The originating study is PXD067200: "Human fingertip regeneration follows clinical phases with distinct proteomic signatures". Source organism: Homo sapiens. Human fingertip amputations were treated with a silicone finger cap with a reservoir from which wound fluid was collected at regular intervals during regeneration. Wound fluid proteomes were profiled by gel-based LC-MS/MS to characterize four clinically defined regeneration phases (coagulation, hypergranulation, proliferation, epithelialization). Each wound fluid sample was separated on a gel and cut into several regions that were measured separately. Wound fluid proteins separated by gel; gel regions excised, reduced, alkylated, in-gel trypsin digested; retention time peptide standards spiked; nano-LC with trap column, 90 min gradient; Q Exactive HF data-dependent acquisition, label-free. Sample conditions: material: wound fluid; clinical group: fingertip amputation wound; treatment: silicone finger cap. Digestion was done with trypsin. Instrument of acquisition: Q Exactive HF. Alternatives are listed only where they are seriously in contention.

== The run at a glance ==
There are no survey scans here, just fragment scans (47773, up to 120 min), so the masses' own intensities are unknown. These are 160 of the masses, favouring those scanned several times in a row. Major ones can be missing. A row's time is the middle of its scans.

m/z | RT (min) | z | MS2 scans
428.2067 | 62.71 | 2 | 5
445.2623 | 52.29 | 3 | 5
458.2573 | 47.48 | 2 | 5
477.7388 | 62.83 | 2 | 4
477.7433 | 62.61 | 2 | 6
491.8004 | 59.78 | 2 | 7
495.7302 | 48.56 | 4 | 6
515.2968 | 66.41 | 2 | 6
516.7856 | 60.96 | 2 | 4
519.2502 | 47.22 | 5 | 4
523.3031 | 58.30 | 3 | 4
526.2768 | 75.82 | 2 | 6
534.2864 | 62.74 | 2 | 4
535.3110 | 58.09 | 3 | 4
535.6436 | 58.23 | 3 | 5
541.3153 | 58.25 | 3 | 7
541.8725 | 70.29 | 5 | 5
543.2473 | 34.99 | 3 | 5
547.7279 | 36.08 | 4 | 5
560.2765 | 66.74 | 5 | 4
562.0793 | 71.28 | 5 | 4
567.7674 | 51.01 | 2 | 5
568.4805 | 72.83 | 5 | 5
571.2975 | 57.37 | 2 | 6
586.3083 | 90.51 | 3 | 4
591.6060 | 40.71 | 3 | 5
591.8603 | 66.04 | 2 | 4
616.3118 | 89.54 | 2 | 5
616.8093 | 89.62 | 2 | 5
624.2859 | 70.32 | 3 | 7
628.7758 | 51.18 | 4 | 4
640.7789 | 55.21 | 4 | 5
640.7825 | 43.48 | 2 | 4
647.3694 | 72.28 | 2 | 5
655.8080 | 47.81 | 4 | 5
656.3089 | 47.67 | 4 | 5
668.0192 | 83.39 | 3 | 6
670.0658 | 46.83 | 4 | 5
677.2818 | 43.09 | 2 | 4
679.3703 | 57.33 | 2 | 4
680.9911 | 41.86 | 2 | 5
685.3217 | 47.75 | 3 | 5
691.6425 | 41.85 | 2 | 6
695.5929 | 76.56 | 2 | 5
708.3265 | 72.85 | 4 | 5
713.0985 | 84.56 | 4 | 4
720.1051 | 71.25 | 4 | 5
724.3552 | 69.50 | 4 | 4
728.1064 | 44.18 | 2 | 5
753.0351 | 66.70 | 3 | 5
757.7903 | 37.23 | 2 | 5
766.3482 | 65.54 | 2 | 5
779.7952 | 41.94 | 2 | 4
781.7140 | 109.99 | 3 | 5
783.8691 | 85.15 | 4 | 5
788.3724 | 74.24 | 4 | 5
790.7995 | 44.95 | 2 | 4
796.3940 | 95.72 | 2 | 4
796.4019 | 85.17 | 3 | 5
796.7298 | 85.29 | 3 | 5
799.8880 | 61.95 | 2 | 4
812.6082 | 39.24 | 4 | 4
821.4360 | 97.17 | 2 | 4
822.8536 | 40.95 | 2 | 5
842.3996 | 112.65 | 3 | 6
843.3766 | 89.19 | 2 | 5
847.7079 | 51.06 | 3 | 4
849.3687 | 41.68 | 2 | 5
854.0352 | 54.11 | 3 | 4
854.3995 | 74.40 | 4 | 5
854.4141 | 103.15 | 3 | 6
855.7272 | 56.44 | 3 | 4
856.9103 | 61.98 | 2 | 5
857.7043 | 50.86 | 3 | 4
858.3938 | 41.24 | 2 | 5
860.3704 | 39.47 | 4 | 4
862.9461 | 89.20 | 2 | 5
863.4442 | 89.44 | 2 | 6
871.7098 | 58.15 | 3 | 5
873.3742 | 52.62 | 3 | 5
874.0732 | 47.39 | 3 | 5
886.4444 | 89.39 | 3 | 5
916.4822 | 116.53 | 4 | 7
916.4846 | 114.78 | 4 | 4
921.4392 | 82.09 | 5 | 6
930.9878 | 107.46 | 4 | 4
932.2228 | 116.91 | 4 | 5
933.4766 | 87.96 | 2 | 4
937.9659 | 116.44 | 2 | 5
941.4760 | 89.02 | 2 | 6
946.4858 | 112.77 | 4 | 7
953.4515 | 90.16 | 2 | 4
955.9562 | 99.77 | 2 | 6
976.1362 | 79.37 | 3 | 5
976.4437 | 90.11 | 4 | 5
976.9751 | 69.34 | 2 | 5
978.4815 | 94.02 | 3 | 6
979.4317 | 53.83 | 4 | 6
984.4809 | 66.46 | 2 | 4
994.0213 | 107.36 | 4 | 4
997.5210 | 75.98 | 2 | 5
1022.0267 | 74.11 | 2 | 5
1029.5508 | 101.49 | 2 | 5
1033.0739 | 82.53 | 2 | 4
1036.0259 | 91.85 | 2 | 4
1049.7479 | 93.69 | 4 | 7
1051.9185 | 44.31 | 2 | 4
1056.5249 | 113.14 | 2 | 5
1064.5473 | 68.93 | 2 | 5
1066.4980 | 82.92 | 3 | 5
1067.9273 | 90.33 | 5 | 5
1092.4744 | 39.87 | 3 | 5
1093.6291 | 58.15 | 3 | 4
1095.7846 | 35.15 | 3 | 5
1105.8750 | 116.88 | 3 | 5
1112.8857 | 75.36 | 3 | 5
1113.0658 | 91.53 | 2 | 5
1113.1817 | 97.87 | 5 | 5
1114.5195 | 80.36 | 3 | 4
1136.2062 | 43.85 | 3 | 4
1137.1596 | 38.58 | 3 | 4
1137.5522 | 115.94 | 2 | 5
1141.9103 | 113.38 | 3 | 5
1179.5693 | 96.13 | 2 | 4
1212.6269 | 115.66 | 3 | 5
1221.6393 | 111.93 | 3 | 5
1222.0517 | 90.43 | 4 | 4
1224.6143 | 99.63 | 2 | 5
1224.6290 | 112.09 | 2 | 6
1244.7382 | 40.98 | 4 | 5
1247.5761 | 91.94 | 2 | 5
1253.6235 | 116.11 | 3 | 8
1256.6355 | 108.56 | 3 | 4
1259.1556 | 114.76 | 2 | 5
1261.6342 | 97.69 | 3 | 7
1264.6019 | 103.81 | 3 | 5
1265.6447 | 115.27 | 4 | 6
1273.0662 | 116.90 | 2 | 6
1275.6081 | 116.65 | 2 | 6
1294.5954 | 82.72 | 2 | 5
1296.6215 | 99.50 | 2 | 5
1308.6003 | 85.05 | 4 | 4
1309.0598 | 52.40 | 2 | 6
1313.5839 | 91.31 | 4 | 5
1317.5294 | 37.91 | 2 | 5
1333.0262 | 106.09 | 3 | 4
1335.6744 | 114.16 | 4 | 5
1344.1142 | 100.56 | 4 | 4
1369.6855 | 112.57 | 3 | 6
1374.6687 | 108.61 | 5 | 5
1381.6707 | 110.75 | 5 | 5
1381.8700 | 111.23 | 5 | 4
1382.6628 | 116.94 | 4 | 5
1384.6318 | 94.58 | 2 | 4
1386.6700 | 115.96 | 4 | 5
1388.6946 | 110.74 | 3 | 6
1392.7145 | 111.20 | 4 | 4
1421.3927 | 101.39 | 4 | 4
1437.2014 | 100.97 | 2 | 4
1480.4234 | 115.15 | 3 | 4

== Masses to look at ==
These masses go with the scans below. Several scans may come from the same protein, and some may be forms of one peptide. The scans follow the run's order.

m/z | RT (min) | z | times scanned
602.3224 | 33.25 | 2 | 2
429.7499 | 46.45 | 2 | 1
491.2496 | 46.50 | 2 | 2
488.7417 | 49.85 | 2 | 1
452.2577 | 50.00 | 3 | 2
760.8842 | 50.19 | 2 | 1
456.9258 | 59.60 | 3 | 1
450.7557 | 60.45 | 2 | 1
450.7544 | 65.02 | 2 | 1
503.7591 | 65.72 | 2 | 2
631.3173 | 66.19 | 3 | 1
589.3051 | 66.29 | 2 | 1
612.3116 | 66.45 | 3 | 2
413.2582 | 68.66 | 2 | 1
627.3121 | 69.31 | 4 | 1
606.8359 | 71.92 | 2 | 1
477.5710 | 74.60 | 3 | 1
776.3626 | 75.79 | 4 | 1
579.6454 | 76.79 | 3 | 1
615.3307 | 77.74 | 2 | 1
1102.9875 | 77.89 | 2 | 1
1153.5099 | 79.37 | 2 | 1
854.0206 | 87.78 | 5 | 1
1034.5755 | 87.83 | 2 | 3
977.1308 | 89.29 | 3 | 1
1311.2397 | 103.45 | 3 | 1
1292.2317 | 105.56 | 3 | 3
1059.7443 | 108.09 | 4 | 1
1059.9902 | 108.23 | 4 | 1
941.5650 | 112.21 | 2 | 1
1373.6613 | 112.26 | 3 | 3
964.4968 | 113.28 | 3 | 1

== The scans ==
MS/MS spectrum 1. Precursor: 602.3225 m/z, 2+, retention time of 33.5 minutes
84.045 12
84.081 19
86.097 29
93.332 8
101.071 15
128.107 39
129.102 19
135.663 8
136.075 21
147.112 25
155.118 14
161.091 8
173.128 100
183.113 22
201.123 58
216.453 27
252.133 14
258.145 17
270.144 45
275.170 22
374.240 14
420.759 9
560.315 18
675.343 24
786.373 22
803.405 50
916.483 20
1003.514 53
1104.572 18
Best candidate: VTSIQDWVQK - very strong, 99%
Fragment annotation: 173.128 -> a2; 201.123 -> b2; 1003.514 -> y8; 803.405 -> y6; 270.144 -> b3-H2O; 86.097 -> imm(L/I); 147.112 -> y1; 675.343 -> y5; 786.373 -> y6-NH3; 183.113 -> b2-H2O; 275.170 -> y2; 916.483 -> y7; 84.081 -> imm(K-NH3); 129.102 -> y1-H2O; 1104.572 -> y9; 560.315 -> y4; 258.145 -> y2-NH3; 101.071 -> imm(Q); 374.240 -> y3; 84.045 -> imm(Q-NH3)

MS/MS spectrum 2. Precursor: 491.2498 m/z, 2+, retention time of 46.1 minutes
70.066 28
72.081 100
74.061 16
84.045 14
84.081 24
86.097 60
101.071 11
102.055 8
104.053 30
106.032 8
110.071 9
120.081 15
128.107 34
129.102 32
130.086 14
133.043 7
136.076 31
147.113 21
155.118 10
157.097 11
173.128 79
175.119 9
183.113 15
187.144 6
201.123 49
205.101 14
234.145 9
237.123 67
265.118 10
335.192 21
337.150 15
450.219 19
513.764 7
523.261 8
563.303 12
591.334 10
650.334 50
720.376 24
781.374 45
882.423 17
Best candidate: no reliable match

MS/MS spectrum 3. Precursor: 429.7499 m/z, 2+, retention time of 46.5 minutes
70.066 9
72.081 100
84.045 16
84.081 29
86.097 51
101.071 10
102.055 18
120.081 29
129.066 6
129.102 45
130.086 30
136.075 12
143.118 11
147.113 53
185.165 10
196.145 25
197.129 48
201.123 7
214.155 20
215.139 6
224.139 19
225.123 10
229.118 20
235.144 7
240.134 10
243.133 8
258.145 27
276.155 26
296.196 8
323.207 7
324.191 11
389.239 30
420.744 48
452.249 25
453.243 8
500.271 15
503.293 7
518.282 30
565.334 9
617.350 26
Best candidate: QLVEIEK - very strong, 99%
Fragment annotation: 72.081 -> imm(V); 147.113 -> y1; 86.097 -> imm(L/I); 420.744 -> prec-H2O++; 129.102 -> y1-H2O; 130.086 -> y1-NH3; 518.282 -> y4; 389.239 -> y3; 84.081 -> imm(K-NH3); 258.145 -> y2-H2O; 276.155 -> y2; 617.350 -> y5; 452.249 -> b4-H2O; 229.118 -> int(VE); 214.155 -> a2; 224.139 -> b2-H2O; 102.055 -> imm(E); 84.045 -> imm(E-H2O); 500.271 -> y4-H2O; 324.191 -> b3-NH3; 225.123 -> b2-NH3; 101.071 -> a1; 565.334 -> b5-H2O; 243.133 -> int(EI); 323.207 -> b3-H2O; 201.123 -> int(VE-CO); 215.139 -> int(EI-CO)

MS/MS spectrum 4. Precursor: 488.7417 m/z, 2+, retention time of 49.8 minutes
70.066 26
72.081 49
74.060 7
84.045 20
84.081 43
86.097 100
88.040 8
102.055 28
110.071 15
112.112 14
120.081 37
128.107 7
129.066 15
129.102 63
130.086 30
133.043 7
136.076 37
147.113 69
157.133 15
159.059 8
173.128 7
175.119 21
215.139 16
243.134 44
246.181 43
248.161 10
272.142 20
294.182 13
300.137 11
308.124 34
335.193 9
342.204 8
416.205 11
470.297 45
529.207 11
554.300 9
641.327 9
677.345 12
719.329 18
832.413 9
Best candidate: [Delta:H(2)C(2)]-LC[Carbamidomethyl]DNLSTK - strong, 90%
Fragment annotation: 86.097 -> imm(L/I); 147.113 -> y1; 129.102 -> y1-H2O; 84.081 -> imm(K-NH3); 130.086 -> y1-NH3; 272.142 -> a2; 112.112 -> a1; 677.345 -> y6; 529.207 -> b4; 300.137 -> b2; 248.161 -> y2; 335.193 -> y3; 88.040 -> imm(D); 133.043 -> imm(C(cam)); 74.060 -> imm(T)

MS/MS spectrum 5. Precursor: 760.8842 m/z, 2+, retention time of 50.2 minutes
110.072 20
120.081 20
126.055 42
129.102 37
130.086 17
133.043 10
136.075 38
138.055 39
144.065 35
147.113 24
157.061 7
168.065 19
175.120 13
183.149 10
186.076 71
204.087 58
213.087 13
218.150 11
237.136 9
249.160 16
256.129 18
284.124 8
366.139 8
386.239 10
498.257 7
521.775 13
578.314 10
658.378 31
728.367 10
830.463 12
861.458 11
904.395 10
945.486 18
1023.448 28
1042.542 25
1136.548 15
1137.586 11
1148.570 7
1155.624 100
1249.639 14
Best candidate: LPDATPTELAK + O-linked sugar of composition HexNAc1Hex1 (+365.132 Da) (site open) - strong, 90%
Fragment annotation: 1155.624 -> Y0; 186.076 -> HexNAc-H2O oxonium; 204.087 -> HexNAc oxonium; 138.055 -> HexNAc fragment oxonium; 129.102 -> y1-H2O; 144.065 -> HexNAc fragment oxonium; 658.378 -> y6; 1042.542 -> y10; 147.113 -> y1; 168.065 -> HexNAc-2H2O oxonium; 945.486 -> y9; 130.086 -> y1-NH3; 213.087 -> int(PD); 521.775 -> y10++; 830.463 -> y8; 218.150 -> y2; 183.149 -> a2; 578.314 -> Y0++; 284.124 -> int(PDA); 366.139 -> HexHexNAc oxonium; 498.257 -> b5

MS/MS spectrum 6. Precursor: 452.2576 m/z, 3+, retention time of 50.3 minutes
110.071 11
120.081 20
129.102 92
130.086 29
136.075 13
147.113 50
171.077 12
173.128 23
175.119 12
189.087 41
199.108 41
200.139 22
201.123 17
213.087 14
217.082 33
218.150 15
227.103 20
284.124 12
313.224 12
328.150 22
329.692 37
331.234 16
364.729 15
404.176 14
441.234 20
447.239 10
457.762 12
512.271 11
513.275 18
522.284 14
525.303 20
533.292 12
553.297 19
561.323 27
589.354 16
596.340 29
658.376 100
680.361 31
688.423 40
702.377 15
Best candidate: AKLPDATPTELAK - very strong, 99%
Fragment annotation: 658.376 -> y6; 129.102 -> y1-H2O; 147.113 -> y1; 199.108 -> int(TP); 329.692 -> y6++; 680.361 -> b7-NH3; 596.340 -> b6; 130.086 -> y1-NH3; 561.323 -> y5; 200.139 -> b2; 328.150 -> int(PTE); 441.234 -> int(PTEL); 525.303 -> b5; 201.123 -> y2-NH3; 331.234 -> y3; 218.150 -> y2; 213.087 -> int(PD); 313.224 -> b3; 284.124 -> int(PDA); 512.271 -> int(PTELA)

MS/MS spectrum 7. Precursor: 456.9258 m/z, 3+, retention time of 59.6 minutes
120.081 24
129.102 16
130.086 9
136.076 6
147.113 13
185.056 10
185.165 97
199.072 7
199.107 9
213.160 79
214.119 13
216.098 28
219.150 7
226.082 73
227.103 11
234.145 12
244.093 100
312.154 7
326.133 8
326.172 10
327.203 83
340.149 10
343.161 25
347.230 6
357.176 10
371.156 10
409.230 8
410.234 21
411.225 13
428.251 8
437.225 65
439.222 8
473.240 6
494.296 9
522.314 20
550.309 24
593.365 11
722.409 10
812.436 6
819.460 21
Best candidate: [Acetyl]-RTHLPEVFLSK - weak, 60%
Fragment annotation: 437.225 -> b3; 550.309 -> b4; 120.081 -> imm(F); 819.460 -> y7; 410.234 -> y7++; 522.314 -> a4; 129.102 -> y1-H2O; 147.113 -> y1; 234.145 -> y2; 593.365 -> y5; 722.409 -> y6; 326.172 -> int(PEV); 130.086 -> y1-NH3; 494.296 -> y4; 409.230 -> a3; 347.230 -> y3; 473.240 -> int(PEVF)

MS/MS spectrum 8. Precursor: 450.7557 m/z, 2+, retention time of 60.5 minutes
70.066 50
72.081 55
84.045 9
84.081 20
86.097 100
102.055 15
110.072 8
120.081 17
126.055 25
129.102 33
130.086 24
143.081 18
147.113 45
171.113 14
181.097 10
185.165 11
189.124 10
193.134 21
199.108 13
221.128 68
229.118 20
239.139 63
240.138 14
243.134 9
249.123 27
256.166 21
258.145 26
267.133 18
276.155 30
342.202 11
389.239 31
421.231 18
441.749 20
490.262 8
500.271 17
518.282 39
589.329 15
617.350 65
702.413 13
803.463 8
Relative to scan 3, this peptide measures about 42.01 Da heavier. Recurring here: that scan's y1, y2, y3, y4 and y5.
Best candidate: [Acetyl]-QLVEIEK - strong, 85%
Fragment annotation: 86.097 -> imm(L/I); 617.350 -> y5; 72.081 -> imm(V); 147.113 -> y1; 518.282 -> y4; 129.102 -> y1-H2O; 389.239 -> y3; 276.155 -> y2; 258.145 -> y2-H2O; 130.086 -> y1-NH3; 256.166 -> a2; 84.081 -> imm(K-NH3); 229.118 -> int(VE); 441.749 -> prec-H2O++; 267.133 -> b2-NH3; 143.081 -> a1; 500.271 -> y4-H2O; 102.055 -> imm(E); 342.202 -> int(LVE); 84.045 -> imm(E-H2O); 243.134 -> int(EI)

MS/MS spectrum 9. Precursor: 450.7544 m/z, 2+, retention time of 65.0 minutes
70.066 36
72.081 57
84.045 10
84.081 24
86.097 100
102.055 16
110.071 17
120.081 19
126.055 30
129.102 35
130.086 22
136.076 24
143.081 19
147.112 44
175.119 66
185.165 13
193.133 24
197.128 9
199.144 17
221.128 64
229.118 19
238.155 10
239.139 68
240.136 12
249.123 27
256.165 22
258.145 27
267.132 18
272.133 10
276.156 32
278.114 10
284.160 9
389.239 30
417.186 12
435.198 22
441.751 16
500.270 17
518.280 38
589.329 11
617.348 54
The same precursor as scan 8, but 5 min later. Recurring here: scan 8's y1, y2, y3, y4 and y5.
Best candidate: [Acetyl]-QLVEIEK - strong, 85%
Fragment annotation: 86.097 -> imm(L/I); 72.081 -> imm(V); 617.348 -> y5; 147.112 -> y1; 518.280 -> y4; 129.102 -> y1-H2O; 276.156 -> y2; 389.239 -> y3; 258.145 -> y2-H2O; 84.081 -> imm(K-NH3); 256.165 -> a2; 130.086 -> y1-NH3; 229.118 -> int(VE); 143.081 -> a1; 267.132 -> b2-NH3; 500.270 -> y4-H2O; 102.055 -> imm(E); 441.751 -> prec-H2O++; 84.045 -> imm(E-H2O); 284.160 -> b2

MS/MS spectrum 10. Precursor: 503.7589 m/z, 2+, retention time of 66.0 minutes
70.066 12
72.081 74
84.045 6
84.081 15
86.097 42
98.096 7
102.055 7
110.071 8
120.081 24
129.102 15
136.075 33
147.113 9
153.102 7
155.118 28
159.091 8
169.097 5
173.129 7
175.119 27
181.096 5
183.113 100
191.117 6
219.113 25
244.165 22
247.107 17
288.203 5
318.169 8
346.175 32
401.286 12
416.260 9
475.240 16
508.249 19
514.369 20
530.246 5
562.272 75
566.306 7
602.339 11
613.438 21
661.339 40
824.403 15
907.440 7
Best candidate: [Delta:H(2)C(2)]-VGYVSGWGR - moderate, 70%
Fragment annotation: 183.113 -> b2; 562.272 -> y5; 72.081 -> imm(V); 661.339 -> y6; 136.075 -> imm(Y); 346.175 -> b3; 155.118 -> a2; 175.119 -> y1; 475.240 -> y4; 824.403 -> y7; 159.091 -> imm(W); 98.096 -> a1

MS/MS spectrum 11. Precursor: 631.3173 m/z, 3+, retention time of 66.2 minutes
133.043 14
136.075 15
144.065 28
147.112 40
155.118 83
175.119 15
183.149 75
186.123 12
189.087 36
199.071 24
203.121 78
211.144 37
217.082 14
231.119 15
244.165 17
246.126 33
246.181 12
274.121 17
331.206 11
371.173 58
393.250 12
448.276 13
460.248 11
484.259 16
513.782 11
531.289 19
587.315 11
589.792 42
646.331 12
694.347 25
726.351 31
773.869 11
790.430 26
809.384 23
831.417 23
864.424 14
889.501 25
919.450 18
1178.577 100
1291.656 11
Best candidate: VMPIC[Carbamidomethyl]LPSK[Carbamidomethyl]DYAEVGR - moderate, 70%
Fragment annotation: 1178.577 -> y10; 203.121 -> a2; 371.173 -> int(PIC[Carbamidomethyl]); 589.792 -> y10++; 726.351 -> y12++; 694.347 -> y6; 809.384 -> y7; 831.417 -> y14++; 531.289 -> y5; 484.259 -> int(PIC[Carbamidomethyl]L); 231.119 -> b2; 175.119 -> y1; 136.075 -> imm(Y); 133.043 -> imm(C(cam)); 646.331 -> y11++; 1291.656 -> y11; 460.248 -> y4; 331.206 -> y3

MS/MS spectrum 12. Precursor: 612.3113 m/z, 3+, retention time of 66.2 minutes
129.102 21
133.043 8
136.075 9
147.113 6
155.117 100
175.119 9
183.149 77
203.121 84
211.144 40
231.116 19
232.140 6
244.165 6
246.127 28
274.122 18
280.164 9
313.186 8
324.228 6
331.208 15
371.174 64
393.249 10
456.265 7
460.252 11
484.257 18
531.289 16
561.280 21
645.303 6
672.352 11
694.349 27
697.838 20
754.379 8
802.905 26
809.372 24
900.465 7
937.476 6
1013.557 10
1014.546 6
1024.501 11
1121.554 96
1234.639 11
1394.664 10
Best candidate: VMPIC[Carbamidomethyl]LPSKDYAEVGR - very strong, 99%
Fragment annotation: 1121.554 -> y10; 203.121 -> a2; 183.149 -> int(PI-CO); 371.174 -> int(PIC[Carbamidomethyl]); 211.144 -> int(PI); 246.127 -> int(IC[Carbamidomethyl]-CO); 694.349 -> y6; 802.905 -> y14++; 809.372 -> y7; 561.280 -> y10++; 697.838 -> y12++; 231.116 -> b2; 274.122 -> int(IC[Carbamidomethyl]); 484.257 -> int(PIC[Carbamidomethyl]L); 531.289 -> y5; 331.208 -> y3; 1234.639 -> y11; 460.252 -> y4; 1024.501 -> y9; 1394.664 -> y12; 136.075 -> imm(Y); 175.119 -> y1; 754.379 -> y13++; 313.186 -> int(PSK); 133.043 -> imm(C(cam)); 937.476 -> y8; 232.140 -> y2

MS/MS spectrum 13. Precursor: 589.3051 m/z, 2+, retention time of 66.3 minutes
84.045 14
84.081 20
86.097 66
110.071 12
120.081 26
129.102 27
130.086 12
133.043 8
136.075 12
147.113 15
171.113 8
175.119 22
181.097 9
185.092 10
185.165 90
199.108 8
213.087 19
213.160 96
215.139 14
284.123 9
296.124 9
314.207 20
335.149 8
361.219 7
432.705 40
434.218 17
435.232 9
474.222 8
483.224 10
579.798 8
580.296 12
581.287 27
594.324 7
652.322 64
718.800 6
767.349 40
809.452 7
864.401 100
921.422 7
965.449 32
Best candidate: VLTPDAFVC[Carbamidomethyl]R - very strong, 99%
Fragment annotation: 864.401 -> y7; 213.160 -> b2; 185.165 -> a2; 86.097 -> imm(L/I); 652.322 -> y5; 767.349 -> y6; 432.705 -> y7++; 965.449 -> y8; 581.287 -> y4; 120.081 -> imm(F); 175.119 -> y1; 314.207 -> b3; 213.087 -> int(PD); 434.218 -> y3; 215.139 -> int(LT); 580.296 -> prec-H2O++; 185.092 -> int(PD-CO); 483.224 -> y8++; 181.097 -> int(TP-H2O); 284.123 -> int(PDA); 133.043 -> imm(C(cam)); 474.222 -> y8-H2O++; 171.113 -> int(TP-CO); 335.149 -> y2; 199.108 -> int(TP)

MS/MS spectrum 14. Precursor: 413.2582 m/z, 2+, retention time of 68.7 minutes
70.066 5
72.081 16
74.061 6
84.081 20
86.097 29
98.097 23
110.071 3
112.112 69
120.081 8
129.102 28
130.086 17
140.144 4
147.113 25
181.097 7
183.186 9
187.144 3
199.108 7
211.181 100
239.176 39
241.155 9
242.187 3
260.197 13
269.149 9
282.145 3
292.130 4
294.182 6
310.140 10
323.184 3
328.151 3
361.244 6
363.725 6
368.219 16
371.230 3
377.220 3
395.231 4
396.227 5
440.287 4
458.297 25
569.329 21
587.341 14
Best candidate: [Delta:H(2)C(2)]-VLEPTLK - moderate, 80%
Fragment annotation: 211.181 -> a2; 239.176 -> b2; 86.097 -> imm(L/I); 129.102 -> y1-H2O; 458.297 -> y4; 147.113 -> y1; 98.097 -> a1; 569.329 -> y5-H2O; 84.081 -> imm(K-NH3); 130.086 -> y1-NH3; 368.219 -> b3; 72.081 -> imm(V); 587.341 -> y5; 260.197 -> y2; 310.140 -> int(EPT-H2O); 181.097 -> int(PT-H2O); 199.108 -> int(PT); 74.061 -> imm(T); 361.244 -> y3; 70.066 -> imm(P); 440.287 -> y4-H2O; 328.151 -> int(EPT); 242.187 -> y2-H2O

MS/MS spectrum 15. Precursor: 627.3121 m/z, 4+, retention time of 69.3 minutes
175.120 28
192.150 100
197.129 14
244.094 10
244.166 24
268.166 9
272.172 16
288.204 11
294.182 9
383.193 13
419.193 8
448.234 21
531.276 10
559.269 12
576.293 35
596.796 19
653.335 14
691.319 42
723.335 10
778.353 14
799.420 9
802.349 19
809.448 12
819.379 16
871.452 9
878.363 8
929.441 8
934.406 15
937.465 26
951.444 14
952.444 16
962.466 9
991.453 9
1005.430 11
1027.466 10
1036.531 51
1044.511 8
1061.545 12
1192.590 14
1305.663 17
Best candidate: FTDHLK[Carbamidomethyl]YVMLPVADQDQC[Carbamidomethyl]IR - very weak, 25%; alternatively FTDH[Carbamidomethyl]LKYVMLPVADQDQC[Carbamidomethyl]IR - very weak, 25%; alternatively [Carbamidomethyl]-FTDHLKYVMLPVADQDQC[Carbamidomethyl]IR - very weak, 15%; alternatively FTD[Carbamidomethyl]HLKYVMLPVADQDQC[Carbamidomethyl]IR - very weak, 10%
Too few site-determining ions to place the modification firmly.
Fragment annotation (first sequence): 691.319 -> y5; 576.293 -> y4; 175.120 -> y1; 448.234 -> y3; 596.796 -> b9++; 802.349 -> y6-NH3; 1305.663 -> b10; 819.379 -> y6; 934.406 -> y7; 653.335 -> b10++; 1192.590 -> b9; 197.129 -> int(PV); 383.193 -> int(PVAD); 1061.545 -> b8; 559.269 -> y4-NH3; 288.204 -> y2; 1005.430 -> y8; 244.094 -> int(DQ); 531.276 -> b8++; 962.466 -> b7; 799.420 -> b6; 268.166 -> int(PVA); 1044.511 -> b8-NH3

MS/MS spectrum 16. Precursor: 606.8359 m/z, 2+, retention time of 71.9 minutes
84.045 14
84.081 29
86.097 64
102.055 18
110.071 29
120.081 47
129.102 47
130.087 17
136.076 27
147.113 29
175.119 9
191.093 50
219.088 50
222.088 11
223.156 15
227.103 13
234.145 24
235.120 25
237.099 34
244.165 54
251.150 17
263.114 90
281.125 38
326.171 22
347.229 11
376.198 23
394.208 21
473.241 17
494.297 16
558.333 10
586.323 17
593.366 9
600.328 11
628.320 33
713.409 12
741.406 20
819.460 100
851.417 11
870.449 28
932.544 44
Best candidate: [Acetyl]-THLPEVFLSK - strong, 85%
Fragment annotation: 819.460 -> y7; 263.114 -> b2-H2O; 86.097 -> imm(L/I); 120.081 -> imm(F); 129.102 -> y1-H2O; 932.544 -> y8; 281.125 -> b2; 147.113 -> y1; 84.081 -> imm(K-NH3); 110.071 -> imm(H); 234.145 -> y2; 376.198 -> b3-H2O; 326.171 -> int(PEV); 394.208 -> b3; 102.055 -> imm(E); 473.241 -> int(PEVF); 251.150 -> int(HL); 586.323 -> int(PEVFL); 130.087 -> y1-NH3; 494.297 -> y4; 223.156 -> int(HL-CO); 84.045 -> imm(E-H2O); 227.103 -> int(PE); 347.229 -> y3; 593.366 -> y5

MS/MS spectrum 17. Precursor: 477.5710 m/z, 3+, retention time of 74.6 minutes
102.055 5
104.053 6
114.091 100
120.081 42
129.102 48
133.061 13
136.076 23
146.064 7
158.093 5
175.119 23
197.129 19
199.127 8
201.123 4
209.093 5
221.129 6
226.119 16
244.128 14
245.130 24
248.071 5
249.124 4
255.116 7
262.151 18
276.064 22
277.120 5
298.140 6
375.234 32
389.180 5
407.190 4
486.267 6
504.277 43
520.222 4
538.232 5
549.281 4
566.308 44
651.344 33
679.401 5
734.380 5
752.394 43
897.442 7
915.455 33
Best candidate: [Acetyl]-VMDKYTFELSR - moderate, 75%; alternatively VMDK[Acetyl]YTFELSR - very weak, 15%
Too few site-determining ions to place the modification firmly.
Fragment annotation (first sequence): 114.091 -> a1; 504.277 -> y4; 752.394 -> y6; 120.081 -> imm(F); 651.344 -> y5; 915.455 -> y7; 375.234 -> y3; 245.130 -> a2; 136.076 -> imm(Y); 175.119 -> y1; 262.151 -> y2; 244.128 -> y4-NH3++; 255.116 -> b2-H2O; 897.442 -> y7-H2O; 104.053 -> imm(M); 486.267 -> y4-H2O; 221.129 -> int(TF-CO); 538.232 -> int(MDKY); 277.120 -> int(FE); 102.055 -> imm(E); 734.380 -> y6-H2O; 158.093 -> y1-NH3; 249.124 -> int(TF); 520.222 -> b8-NH3++; 407.190 -> int(DKY); 201.123 -> int(LS)

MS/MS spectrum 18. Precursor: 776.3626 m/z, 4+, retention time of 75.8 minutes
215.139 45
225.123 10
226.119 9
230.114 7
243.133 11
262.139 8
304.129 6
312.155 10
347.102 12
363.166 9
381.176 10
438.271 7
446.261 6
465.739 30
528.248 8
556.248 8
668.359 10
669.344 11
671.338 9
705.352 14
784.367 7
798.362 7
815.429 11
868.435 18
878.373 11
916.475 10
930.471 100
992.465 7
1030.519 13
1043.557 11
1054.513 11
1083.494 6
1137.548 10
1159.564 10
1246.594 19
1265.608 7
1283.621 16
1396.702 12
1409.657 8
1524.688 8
Best candidate: ELSSFIDKGQELC[Carbamidomethyl]ADYSENTFTEYKK - strong, 90%
Fragment annotation: 215.139 -> a2; 1246.594 -> y10; 1030.519 -> y8; 347.102 -> int(C[Carbamidomethyl]AD); 815.429 -> y6; 243.133 -> b2; 878.373 -> y14++; 225.123 -> b2-H2O; 668.359 -> y5; 1159.564 -> y9; 312.155 -> b3-H2O; 916.475 -> y7; 363.166 -> int(NTF); 1409.657 -> y11; 1524.688 -> y12; 438.271 -> y3; 798.362 -> y13++

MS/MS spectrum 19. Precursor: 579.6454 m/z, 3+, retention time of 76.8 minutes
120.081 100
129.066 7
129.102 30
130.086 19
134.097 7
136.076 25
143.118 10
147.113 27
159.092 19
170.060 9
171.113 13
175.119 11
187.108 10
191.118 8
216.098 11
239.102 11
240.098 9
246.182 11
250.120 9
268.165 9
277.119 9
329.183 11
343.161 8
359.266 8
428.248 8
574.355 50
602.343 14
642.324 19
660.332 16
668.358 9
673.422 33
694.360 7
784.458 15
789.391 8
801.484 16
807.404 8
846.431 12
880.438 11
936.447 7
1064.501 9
Best candidate: [Acetyl]-KFPSGTFEQVSQLVK - strong, 85%
Fragment annotation: 120.081 -> imm(F); 574.355 -> y5; 673.422 -> y6; 129.102 -> y1-H2O; 147.113 -> y1; 130.086 -> y1-NH3; 642.324 -> b6-H2O; 801.484 -> y7; 660.332 -> b6; 784.458 -> y7-NH3; 171.113 -> b1; 216.098 -> int(SQ); 329.183 -> int(SQL); 246.182 -> y2; 143.118 -> a1; 187.108 -> int(VS); 1064.501 -> b9; 277.119 -> int(FE); 359.266 -> y3; 428.248 -> int(VSQL); 789.391 -> b7-H2O; 343.161 -> int(PSGT); 807.404 -> b7; 936.447 -> b8

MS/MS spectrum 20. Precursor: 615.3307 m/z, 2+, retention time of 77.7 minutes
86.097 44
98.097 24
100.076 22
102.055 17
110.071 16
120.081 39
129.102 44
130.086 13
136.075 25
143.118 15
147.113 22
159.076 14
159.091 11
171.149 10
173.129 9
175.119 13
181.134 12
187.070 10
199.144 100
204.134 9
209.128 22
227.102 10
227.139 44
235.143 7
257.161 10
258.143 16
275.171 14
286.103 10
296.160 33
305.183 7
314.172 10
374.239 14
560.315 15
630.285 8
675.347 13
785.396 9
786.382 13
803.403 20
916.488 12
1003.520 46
Relative to scan 1, this peptide measures about 26.02 Da heavier. Shared peaks include scan 1's y1, y2, y3, y4, y5, y6, y7 and y8. Moved by the same mass: scan 1's b2 to 227.139.
Best candidate: [Delta:H(2)C(2)]-VTSIQDWVQK - strong, 85%
Fragment annotation: 199.144 -> a2; 1003.520 -> y8; 129.102 -> y1-H2O; 227.139 -> b2; 86.097 -> imm(L/I); 296.160 -> b3-H2O; 98.097 -> a1; 147.113 -> y1; 209.128 -> b2-H2O; 803.403 -> y6; 258.143 -> y2-NH3; 560.315 -> y4; 275.171 -> y2; 374.239 -> y3; 675.347 -> y5; 130.086 -> y1-NH3; 786.382 -> y6-NH3; 916.488 -> y7; 159.091 -> imm(W); 257.161 -> y2-H2O; 314.172 -> b3; 785.396 -> y6-H2O

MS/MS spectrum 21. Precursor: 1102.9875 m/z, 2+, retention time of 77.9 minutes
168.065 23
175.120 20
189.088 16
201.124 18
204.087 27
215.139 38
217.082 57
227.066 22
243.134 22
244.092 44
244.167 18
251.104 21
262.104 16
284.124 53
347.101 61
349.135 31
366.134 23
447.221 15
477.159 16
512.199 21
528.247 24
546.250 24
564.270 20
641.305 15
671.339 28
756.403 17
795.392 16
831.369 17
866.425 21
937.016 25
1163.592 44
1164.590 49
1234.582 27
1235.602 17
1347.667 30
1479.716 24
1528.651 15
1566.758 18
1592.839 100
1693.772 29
Against scan 18, this peptide measures about 897.46 Da lighter. Recurring here: scan 18's b2. Moved by the same mass: that scan's y9 to 262.104 (y2 here), y10 to 349.135 (y3 here), y11 to 512.199 (y4 here).
Best candidate: ELSSFIDKGQELC[Carbamidomethyl]ADYSEN - strong, 90%
Fragment annotation: 347.101 -> int(C[Carbamidomethyl]AD); 244.092 -> y2-H2O; 215.139 -> a2; 349.135 -> y3; 1347.667 -> b12; 1693.772 -> b15; 1234.582 -> b11; 546.250 -> b5-H2O; 243.134 -> b2; 512.199 -> y4; 564.270 -> b5; 262.104 -> y2; 1528.651 -> y13

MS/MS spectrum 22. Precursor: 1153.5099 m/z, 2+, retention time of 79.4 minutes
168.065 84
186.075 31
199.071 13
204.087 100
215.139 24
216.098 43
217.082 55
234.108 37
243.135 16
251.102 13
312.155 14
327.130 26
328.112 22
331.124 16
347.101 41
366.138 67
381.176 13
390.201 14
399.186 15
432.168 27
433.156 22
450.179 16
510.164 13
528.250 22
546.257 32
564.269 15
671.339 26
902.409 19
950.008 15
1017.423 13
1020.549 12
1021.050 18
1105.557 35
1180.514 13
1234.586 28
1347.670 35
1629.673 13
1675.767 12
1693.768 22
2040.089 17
Against scan 21, the neutral mass is about 101.04 Da heavier. Recurring here: that scan's b2, b5, b11, b12 and b15. Moved by the same mass: scan 21's y3 to 450.179 (y4 here), y13 to 1629.673 (y14 here).
Best candidate: ELSSFIDKGQELC[Carbamidomethyl]ADYSENT - strong, 90%
Fragment annotation: 217.082 -> y2-NH3; 216.098 -> y2-H2O; 347.101 -> int(C[Carbamidomethyl]AD); 234.108 -> y2; 1347.670 -> b12; 1105.557 -> b10; 546.257 -> b5-H2O; 1234.586 -> b11; 432.168 -> y4-H2O; 215.139 -> a2; 1693.768 -> b15; 433.156 -> y4-NH3; 450.179 -> y4; 243.135 -> b2; 331.124 -> int(SEN); 564.269 -> b5; 399.186 -> b4-H2O; 312.155 -> b3-H2O; 251.102 -> int(YS); 1629.673 -> y14; 510.164 -> int(C[Carbamidomethyl]ADY); 1675.767 -> b15-H2O

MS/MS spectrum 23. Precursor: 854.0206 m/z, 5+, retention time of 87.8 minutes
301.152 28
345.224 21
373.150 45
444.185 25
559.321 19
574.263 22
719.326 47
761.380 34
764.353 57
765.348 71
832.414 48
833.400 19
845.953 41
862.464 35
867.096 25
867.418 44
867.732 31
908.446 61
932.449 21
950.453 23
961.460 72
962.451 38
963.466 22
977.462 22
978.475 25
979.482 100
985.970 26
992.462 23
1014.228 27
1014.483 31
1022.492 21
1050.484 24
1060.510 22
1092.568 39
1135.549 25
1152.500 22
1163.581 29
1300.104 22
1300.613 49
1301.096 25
Best candidate: VLSNVESGFSLKPC[Carbamidomethyl]ALSEIGC[Carbamidomethyl]HM[Oxidation]NIFQHLAFSDVDVAR isolated at M+2 - weak, 45%
Fragment annotation: 979.482 -> y9; 908.446 -> y8; 1092.568 -> y10; 962.451 -> y9-NH3; 761.380 -> y7; 301.152 -> int(SNV); 345.224 -> y3; 559.321 -> y5

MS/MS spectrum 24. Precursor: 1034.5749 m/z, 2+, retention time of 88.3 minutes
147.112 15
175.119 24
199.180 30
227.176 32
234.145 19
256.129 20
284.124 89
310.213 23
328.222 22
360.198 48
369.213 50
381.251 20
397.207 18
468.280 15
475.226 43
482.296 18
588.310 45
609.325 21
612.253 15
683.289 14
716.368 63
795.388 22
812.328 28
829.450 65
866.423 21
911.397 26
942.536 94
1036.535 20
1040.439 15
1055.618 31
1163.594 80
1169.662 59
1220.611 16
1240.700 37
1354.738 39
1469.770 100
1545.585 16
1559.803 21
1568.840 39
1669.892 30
Best candidate: ILTATVDNANILLQIDNAR - very strong, 99%
Fragment annotation: 1469.770 -> y13; 942.536 -> y8; 829.450 -> y7; 716.368 -> y6; 1169.662 -> y10; 360.198 -> y3; 588.310 -> y5; 475.226 -> y4; 1354.738 -> y12; 1568.840 -> y14; 1240.700 -> y11; 227.176 -> b2; 1055.618 -> y9; 1669.892 -> y15; 199.180 -> a2; 175.119 -> y1; 310.213 -> b3-H2O; 328.222 -> b3; 381.251 -> b4-H2O; 482.296 -> b5-H2O

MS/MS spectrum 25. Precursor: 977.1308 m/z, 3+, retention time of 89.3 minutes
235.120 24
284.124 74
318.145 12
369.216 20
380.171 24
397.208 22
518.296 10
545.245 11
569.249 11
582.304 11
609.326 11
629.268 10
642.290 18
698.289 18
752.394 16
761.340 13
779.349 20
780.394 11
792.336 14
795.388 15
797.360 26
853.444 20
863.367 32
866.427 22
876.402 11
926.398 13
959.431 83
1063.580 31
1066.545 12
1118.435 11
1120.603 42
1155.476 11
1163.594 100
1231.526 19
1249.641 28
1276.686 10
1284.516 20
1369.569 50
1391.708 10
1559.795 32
Best candidate: FSDEGTHESQISFTIEGPLTSFGLSNK isolated at M+1 - moderate, 75%
Fragment annotation: 1120.603 -> y11; 1063.580 -> y10; 1249.641 -> y12; 853.444 -> y8; 1231.526 -> b11; 752.394 -> y7; 1118.435 -> b10; 518.296 -> y5

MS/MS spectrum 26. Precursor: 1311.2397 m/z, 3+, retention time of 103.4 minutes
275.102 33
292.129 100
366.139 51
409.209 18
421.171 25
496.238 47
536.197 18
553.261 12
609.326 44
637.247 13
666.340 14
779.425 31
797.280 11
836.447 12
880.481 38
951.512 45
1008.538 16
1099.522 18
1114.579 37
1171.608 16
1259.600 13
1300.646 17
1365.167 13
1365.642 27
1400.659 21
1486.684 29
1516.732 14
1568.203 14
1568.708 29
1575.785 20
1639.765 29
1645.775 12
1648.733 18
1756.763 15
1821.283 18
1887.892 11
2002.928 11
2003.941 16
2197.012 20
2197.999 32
Best candidate: YQEDTC[Carbamidomethyl]YGDAGSAFAVH[Carbamidomethyl]DLEEDTWYATGILSFDK - strong, 85%
Fragment annotation: 292.129 -> b2; 496.238 -> y4; 951.512 -> y9; 609.326 -> y5; 880.481 -> y8; 1114.579 -> y10; 275.102 -> b2-NH3; 2197.999 -> y18 M+1; 779.425 -> y7; 1568.708 -> y28++ M+1; 1486.684 -> y27++; 421.171 -> b3; 1400.659 -> y25++; 2197.012 -> y18; 536.197 -> b4; 409.209 -> y3; 1300.646 -> y11; 2003.941 -> y17 M+1; 1516.732 -> y13; 1568.203 -> y28++; 637.247 -> b5; 1645.775 -> y14; 2002.928 -> y17; 1887.892 -> y16; 797.280 -> b6

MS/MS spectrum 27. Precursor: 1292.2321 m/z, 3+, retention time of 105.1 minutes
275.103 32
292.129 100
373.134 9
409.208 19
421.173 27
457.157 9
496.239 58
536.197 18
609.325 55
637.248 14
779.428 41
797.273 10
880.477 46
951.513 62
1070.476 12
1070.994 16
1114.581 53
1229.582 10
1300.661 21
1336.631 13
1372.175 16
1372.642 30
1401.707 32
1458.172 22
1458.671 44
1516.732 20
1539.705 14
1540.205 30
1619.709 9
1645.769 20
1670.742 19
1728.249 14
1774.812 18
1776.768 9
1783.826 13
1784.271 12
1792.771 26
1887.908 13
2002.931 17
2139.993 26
Compared with scan 26, the neutral mass is about 57.02 Da lighter. Recurring here: scan 26's y8, y9, y10, y11, y13, y14, y16 and y17. Shifted by that mass, divided by the ion's charge: that scan's y18 to 2139.993, y27++ to 1458.172, y28++ to 1539.705.
Best candidate: YQEDTC[Carbamidomethyl]YGDAGSAFAVHDLEEDTWYATGILSFDK - very strong, 99%
Fragment annotation: 292.129 -> b2; 951.513 -> y9; 496.239 -> y4; 609.325 -> y5; 1114.581 -> y10; 880.477 -> y8; 1458.671 -> y27++ M+1; 779.428 -> y7; 1401.707 -> y12; 275.103 -> b2-NH3; 1540.205 -> y28++ M+1; 421.173 -> b3; 2139.993 -> y18; 1458.172 -> y27++; 1300.661 -> y11; 1516.732 -> y13; 1645.769 -> y14; 409.208 -> y3; 536.197 -> b4; 1774.812 -> y15; 2002.931 -> y17; 637.248 -> b5; 1539.705 -> y28++; 1887.908 -> y16; 1336.631 -> y24++; 797.273 -> b6; 1619.709 -> y29++; 373.134 -> int(QED)

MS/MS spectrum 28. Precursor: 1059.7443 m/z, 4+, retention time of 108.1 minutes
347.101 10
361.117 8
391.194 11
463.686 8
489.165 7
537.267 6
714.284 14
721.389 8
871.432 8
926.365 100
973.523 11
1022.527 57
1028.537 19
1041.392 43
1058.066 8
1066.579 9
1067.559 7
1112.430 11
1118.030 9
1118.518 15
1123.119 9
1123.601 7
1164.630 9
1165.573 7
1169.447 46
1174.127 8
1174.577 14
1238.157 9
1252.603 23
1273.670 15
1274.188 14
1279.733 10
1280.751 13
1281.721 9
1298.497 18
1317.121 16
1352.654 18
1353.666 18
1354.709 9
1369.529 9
Best candidate: KFPSGTFEQVSQLVK[Trimethyl]EVVSLTEAC[Carbamidomethyl]C[Carbamidomethyl]AEGADPDC[Carbamidomethyl]YDTR - very weak, 15%; alternatively K[Trimethyl]FPSGTFEQVSQLVKEVVSLTEAC[Carbamidomethyl]C[Carbamidomethyl]AEGADPDC[Carbamidomethyl]YDTR - very weak, 15%
Too few site-determining ions to place the modification firmly.
Fragment annotation (first sequence): 926.365 -> y7; 1169.447 -> y10; 1041.392 -> y8; 1298.497 -> y11; 714.284 -> y5; 1274.188 -> b23++; 1112.430 -> y9; 391.194 -> y3; 1369.529 -> y12; 361.117 -> int(EAC[Carbamidomethyl]); 463.686 -> y7++; 1058.066 -> b19-H2O++

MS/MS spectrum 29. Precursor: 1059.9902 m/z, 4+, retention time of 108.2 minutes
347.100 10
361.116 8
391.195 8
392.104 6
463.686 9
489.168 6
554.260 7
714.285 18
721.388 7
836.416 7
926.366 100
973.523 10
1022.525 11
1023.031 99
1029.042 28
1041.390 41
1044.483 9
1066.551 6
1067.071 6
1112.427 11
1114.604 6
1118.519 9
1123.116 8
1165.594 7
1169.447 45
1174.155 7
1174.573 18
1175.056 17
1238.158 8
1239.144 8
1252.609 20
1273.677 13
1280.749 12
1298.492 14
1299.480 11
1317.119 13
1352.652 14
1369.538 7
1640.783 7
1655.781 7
Best candidate: K[Carbamyl]FPSGTFEQVSQLVKEVVSLTEAC[Carbamidomethyl]C[Carbamidomethyl]AEGADPDC[Carbamidomethyl]YDTR - very weak, 25%; alternatively KFPSGTFEQVSQLVK[Carbamyl]EVVSLTEAC[Carbamidomethyl]C[Carbamidomethyl]AEGADPDC[Carbamidomethyl]YDTR - very weak, 10%; alternatively [Carbamyl]-KFPSGTFEQVSQLVKEVVSLTEAC[Carbamidomethyl]C[Carbamidomethyl]AEGADPDC[Carbamidomethyl]YDTR - very weak, 5%
Too few site-determining ions to place the modification firmly.
Fragment annotation (first sequence): 926.366 -> y7; 1169.447 -> y10; 1041.390 -> y8; 714.285 -> y5; 1298.492 -> y11; 1112.427 -> y9; 463.686 -> y7++; 361.116 -> int(EAC[Carbamidomethyl]); 1239.144 -> b22++; 391.195 -> y3; 554.260 -> y4; 1369.538 -> y12; 392.104 -> int(AC[Carbamidomethyl]C[Carbamidomethyl])

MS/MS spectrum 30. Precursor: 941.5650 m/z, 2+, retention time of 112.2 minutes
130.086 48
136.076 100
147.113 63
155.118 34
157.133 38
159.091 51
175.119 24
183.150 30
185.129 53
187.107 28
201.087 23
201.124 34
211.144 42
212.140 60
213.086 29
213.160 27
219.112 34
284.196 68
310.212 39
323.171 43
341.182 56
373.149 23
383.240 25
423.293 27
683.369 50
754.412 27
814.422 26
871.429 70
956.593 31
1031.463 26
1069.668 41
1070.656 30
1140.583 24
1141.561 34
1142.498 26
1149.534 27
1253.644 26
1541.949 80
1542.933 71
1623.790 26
Best candidate: [Delta:H(2)C(2)]-EGKPYLVLGLLWQVIK - very weak, 35%
Fragment annotation: 136.076 -> imm(Y); 1541.949 -> y13; 284.196 -> int(LGL); 147.113 -> y1; 341.182 -> b3; 159.091 -> imm(W); 130.086 -> y1-NH3; 323.171 -> b3-H2O; 1069.668 -> y9; 956.593 -> y8; 213.086 -> b2

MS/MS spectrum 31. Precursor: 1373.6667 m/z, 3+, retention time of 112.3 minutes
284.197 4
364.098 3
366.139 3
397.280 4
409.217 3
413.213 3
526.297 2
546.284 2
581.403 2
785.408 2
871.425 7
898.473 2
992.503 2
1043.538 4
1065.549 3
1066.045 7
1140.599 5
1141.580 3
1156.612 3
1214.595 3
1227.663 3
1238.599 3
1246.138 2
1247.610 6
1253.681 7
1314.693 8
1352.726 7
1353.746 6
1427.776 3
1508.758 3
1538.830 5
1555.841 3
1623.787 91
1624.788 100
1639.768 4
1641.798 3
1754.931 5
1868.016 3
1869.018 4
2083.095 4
Best candidate: YC[Carbamidomethyl]VQLSQIQGLIGSVEEQLAQLRC[Carbamidomethyl]EM[Oxidation]EQQNQEYK isolated at M+3 - very weak, 30%
Fragment annotation: 992.503 -> b8

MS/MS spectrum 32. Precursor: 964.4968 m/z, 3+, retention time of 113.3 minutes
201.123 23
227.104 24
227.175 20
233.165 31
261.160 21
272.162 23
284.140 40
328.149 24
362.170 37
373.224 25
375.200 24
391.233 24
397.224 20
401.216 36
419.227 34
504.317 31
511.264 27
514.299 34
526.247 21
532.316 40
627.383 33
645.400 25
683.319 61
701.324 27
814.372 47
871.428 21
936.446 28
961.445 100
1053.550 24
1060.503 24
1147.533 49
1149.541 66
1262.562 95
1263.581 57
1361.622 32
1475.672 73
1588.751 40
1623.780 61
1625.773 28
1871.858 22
Best candidate: LGTFILLFNPWLNVDSVFMGNHAER isolated at M+1 - very strong, 98%
Fragment annotation: 961.445 -> y8; 1262.562 -> y11; 1475.672 -> y13; 683.319 -> y6; 1147.533 -> y10; 814.372 -> y7; 1588.751 -> y14; 284.140 -> int(PW); 532.316 -> b5; 401.216 -> b4-H2O; 514.299 -> b5-H2O; 419.227 -> b4; 627.383 -> b6-H2O; 1361.622 -> y12; 504.317 -> a5; 233.165 -> int(FI-CO); 936.446 -> y16++; 511.264 -> int(NPWL); 645.400 -> b6; 391.233 -> a4; 375.200 -> y3; 1060.503 -> y9; 272.162 -> b3; 1871.858 -> y16; 261.160 -> int(FI); 397.224 -> int(PWL); 227.175 -> int(IL)

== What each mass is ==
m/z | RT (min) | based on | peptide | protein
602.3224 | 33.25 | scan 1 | VTSIQDWVQK | HP
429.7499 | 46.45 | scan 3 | QLVEIEK | HP (or a close relative)
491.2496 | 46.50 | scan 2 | no label | -
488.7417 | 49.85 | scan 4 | [Delta:H(2)C(2)]-LC[Carbamidomethyl]DNLSTK | GC
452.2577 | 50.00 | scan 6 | AKLPDATPTELAK | GC
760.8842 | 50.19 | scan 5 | LPDATPTELAK and O-linked sugar of composition HexNAc1Hex1 (+365.132 Da), position not fixed by the fragments | GC
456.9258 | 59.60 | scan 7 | [Acetyl]-RTHLPEVFLSK (uncertain) | GC, if the peptide is right
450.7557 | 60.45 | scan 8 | [Acetyl]-QLVEIEK | HP (or a close relative)
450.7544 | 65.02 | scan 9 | [Acetyl]-QLVEIEK | HP (or a close relative)
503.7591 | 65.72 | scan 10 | [Delta:H(2)C(2)]-VGYVSGWGR (uncertain) | HP, if the peptide is right
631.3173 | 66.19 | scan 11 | VMPIC[Carbamidomethyl]LPSK[Carbamidomethyl]DYAEVGR (uncertain) | HP, if the peptide is right
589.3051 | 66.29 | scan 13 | VLTPDAFVC[Carbamidomethyl]R | KLKB1
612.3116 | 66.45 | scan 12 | VMPIC[Carbamidomethyl]LPSKDYAEVGR | HP
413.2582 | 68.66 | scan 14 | [Delta:H(2)C(2)]-VLEPTLK (uncertain) | GC, if the peptide is right
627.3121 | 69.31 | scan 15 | FTDHLK[Carbamidomethyl]YVMLPVADQDQC[Carbamidomethyl]IR (only a guess) | HP, if the peptide is right
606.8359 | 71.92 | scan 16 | [Acetyl]-THLPEVFLSK | GC
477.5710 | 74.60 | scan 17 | [Acetyl]-VMDKYTFELSR (site uncertain) | GC
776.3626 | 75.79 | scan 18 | ELSSFIDKGQELC[Carbamidomethyl]ADYSENTFTEYKK | GC
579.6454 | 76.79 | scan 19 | [Acetyl]-KFPSGTFEQVSQLVK | GC
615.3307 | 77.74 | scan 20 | [Delta:H(2)C(2)]-VTSIQDWVQK | HP
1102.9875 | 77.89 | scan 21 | ELSSFIDKGQELC[Carbamidomethyl]ADYSEN | GC
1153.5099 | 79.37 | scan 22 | ELSSFIDKGQELC[Carbamidomethyl]ADYSENT | GC
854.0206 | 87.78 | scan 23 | VLSNVESGFSLKPC[Carbamidomethyl]ALSEIGC[Carbamidomethyl]HM[Oxidation]NIFQHLAFSDVDVAR isolated at M+2 (only a guess) | KLKB1, if the peptide is right
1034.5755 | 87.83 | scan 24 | ILTATVDNANILLQIDNAR | KRT17 (or a close relative)
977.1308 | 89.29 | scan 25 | FSDEGTHESQISFTIEGPLTSFGLSNK isolated at M+1 (uncertain) | APOB, if the peptide is right
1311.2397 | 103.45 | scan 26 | YQEDTC[Carbamidomethyl]YGDAGSAFAVH[Carbamidomethyl]DLEEDTWYATGILSFDK | HP
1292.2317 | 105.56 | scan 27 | YQEDTC[Carbamidomethyl]YGDAGSAFAVHDLEEDTWYATGILSFDK | HP
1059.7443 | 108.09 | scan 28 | KFPSGTFEQVSQLVK[Trimethyl]EVVSLTEAC[Carbamidomethyl]C[Carbamidomethyl]AEGADPDC[Carbamidomethyl]YDTR (only a guess) | GC, if the peptide is right
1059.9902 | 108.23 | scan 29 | K[Carbamyl]FPSGTFEQVSQLVKEVVSLTEAC[Carbamidomethyl]C[Carbamidomethyl]AEGADPDC[Carbamidomethyl]YDTR (only a guess) | GC, if the peptide is right
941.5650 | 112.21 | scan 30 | [Delta:H(2)C(2)]-EGKPYLVLGLLWQVIK (only a guess) | LCP1, if the peptide is right
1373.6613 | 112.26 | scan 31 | YC[Carbamidomethyl]VQLSQIQGLIGSVEEQLAQLRC[Carbamidomethyl]EM[Oxidation]EQQNQEYK isolated at M+3 (only a guess) | KRT17 (or a close relative), if the peptide is right
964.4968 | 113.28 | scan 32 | LGTFILLFNPWLNVDSVFMGNHAER isolated at M+1 | TGM3

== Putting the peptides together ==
- Scans 1, 3, 8, 9, 12, 20, 26 and 27: 4 peptides of Haptoglobin (HP, P00738). These scans cover residues 229-235, 262-277, 346-379 and 392-401 of its 406 residues. 1 of the peptides could also come from a close relative. Scans 10, 11 and 15 may belong here too.
- Scans 4, 5, 6, 16, 17, 18, 19, 21 and 22: 9 peptides of Vitamin D-binding protein (GC, P02774). These scans cover residues 51-65, 285-292, 342-352, 354-363, 395-420 and 428-440 of its 474 residues. Scans 7, 14, 28 and 29 may belong here too.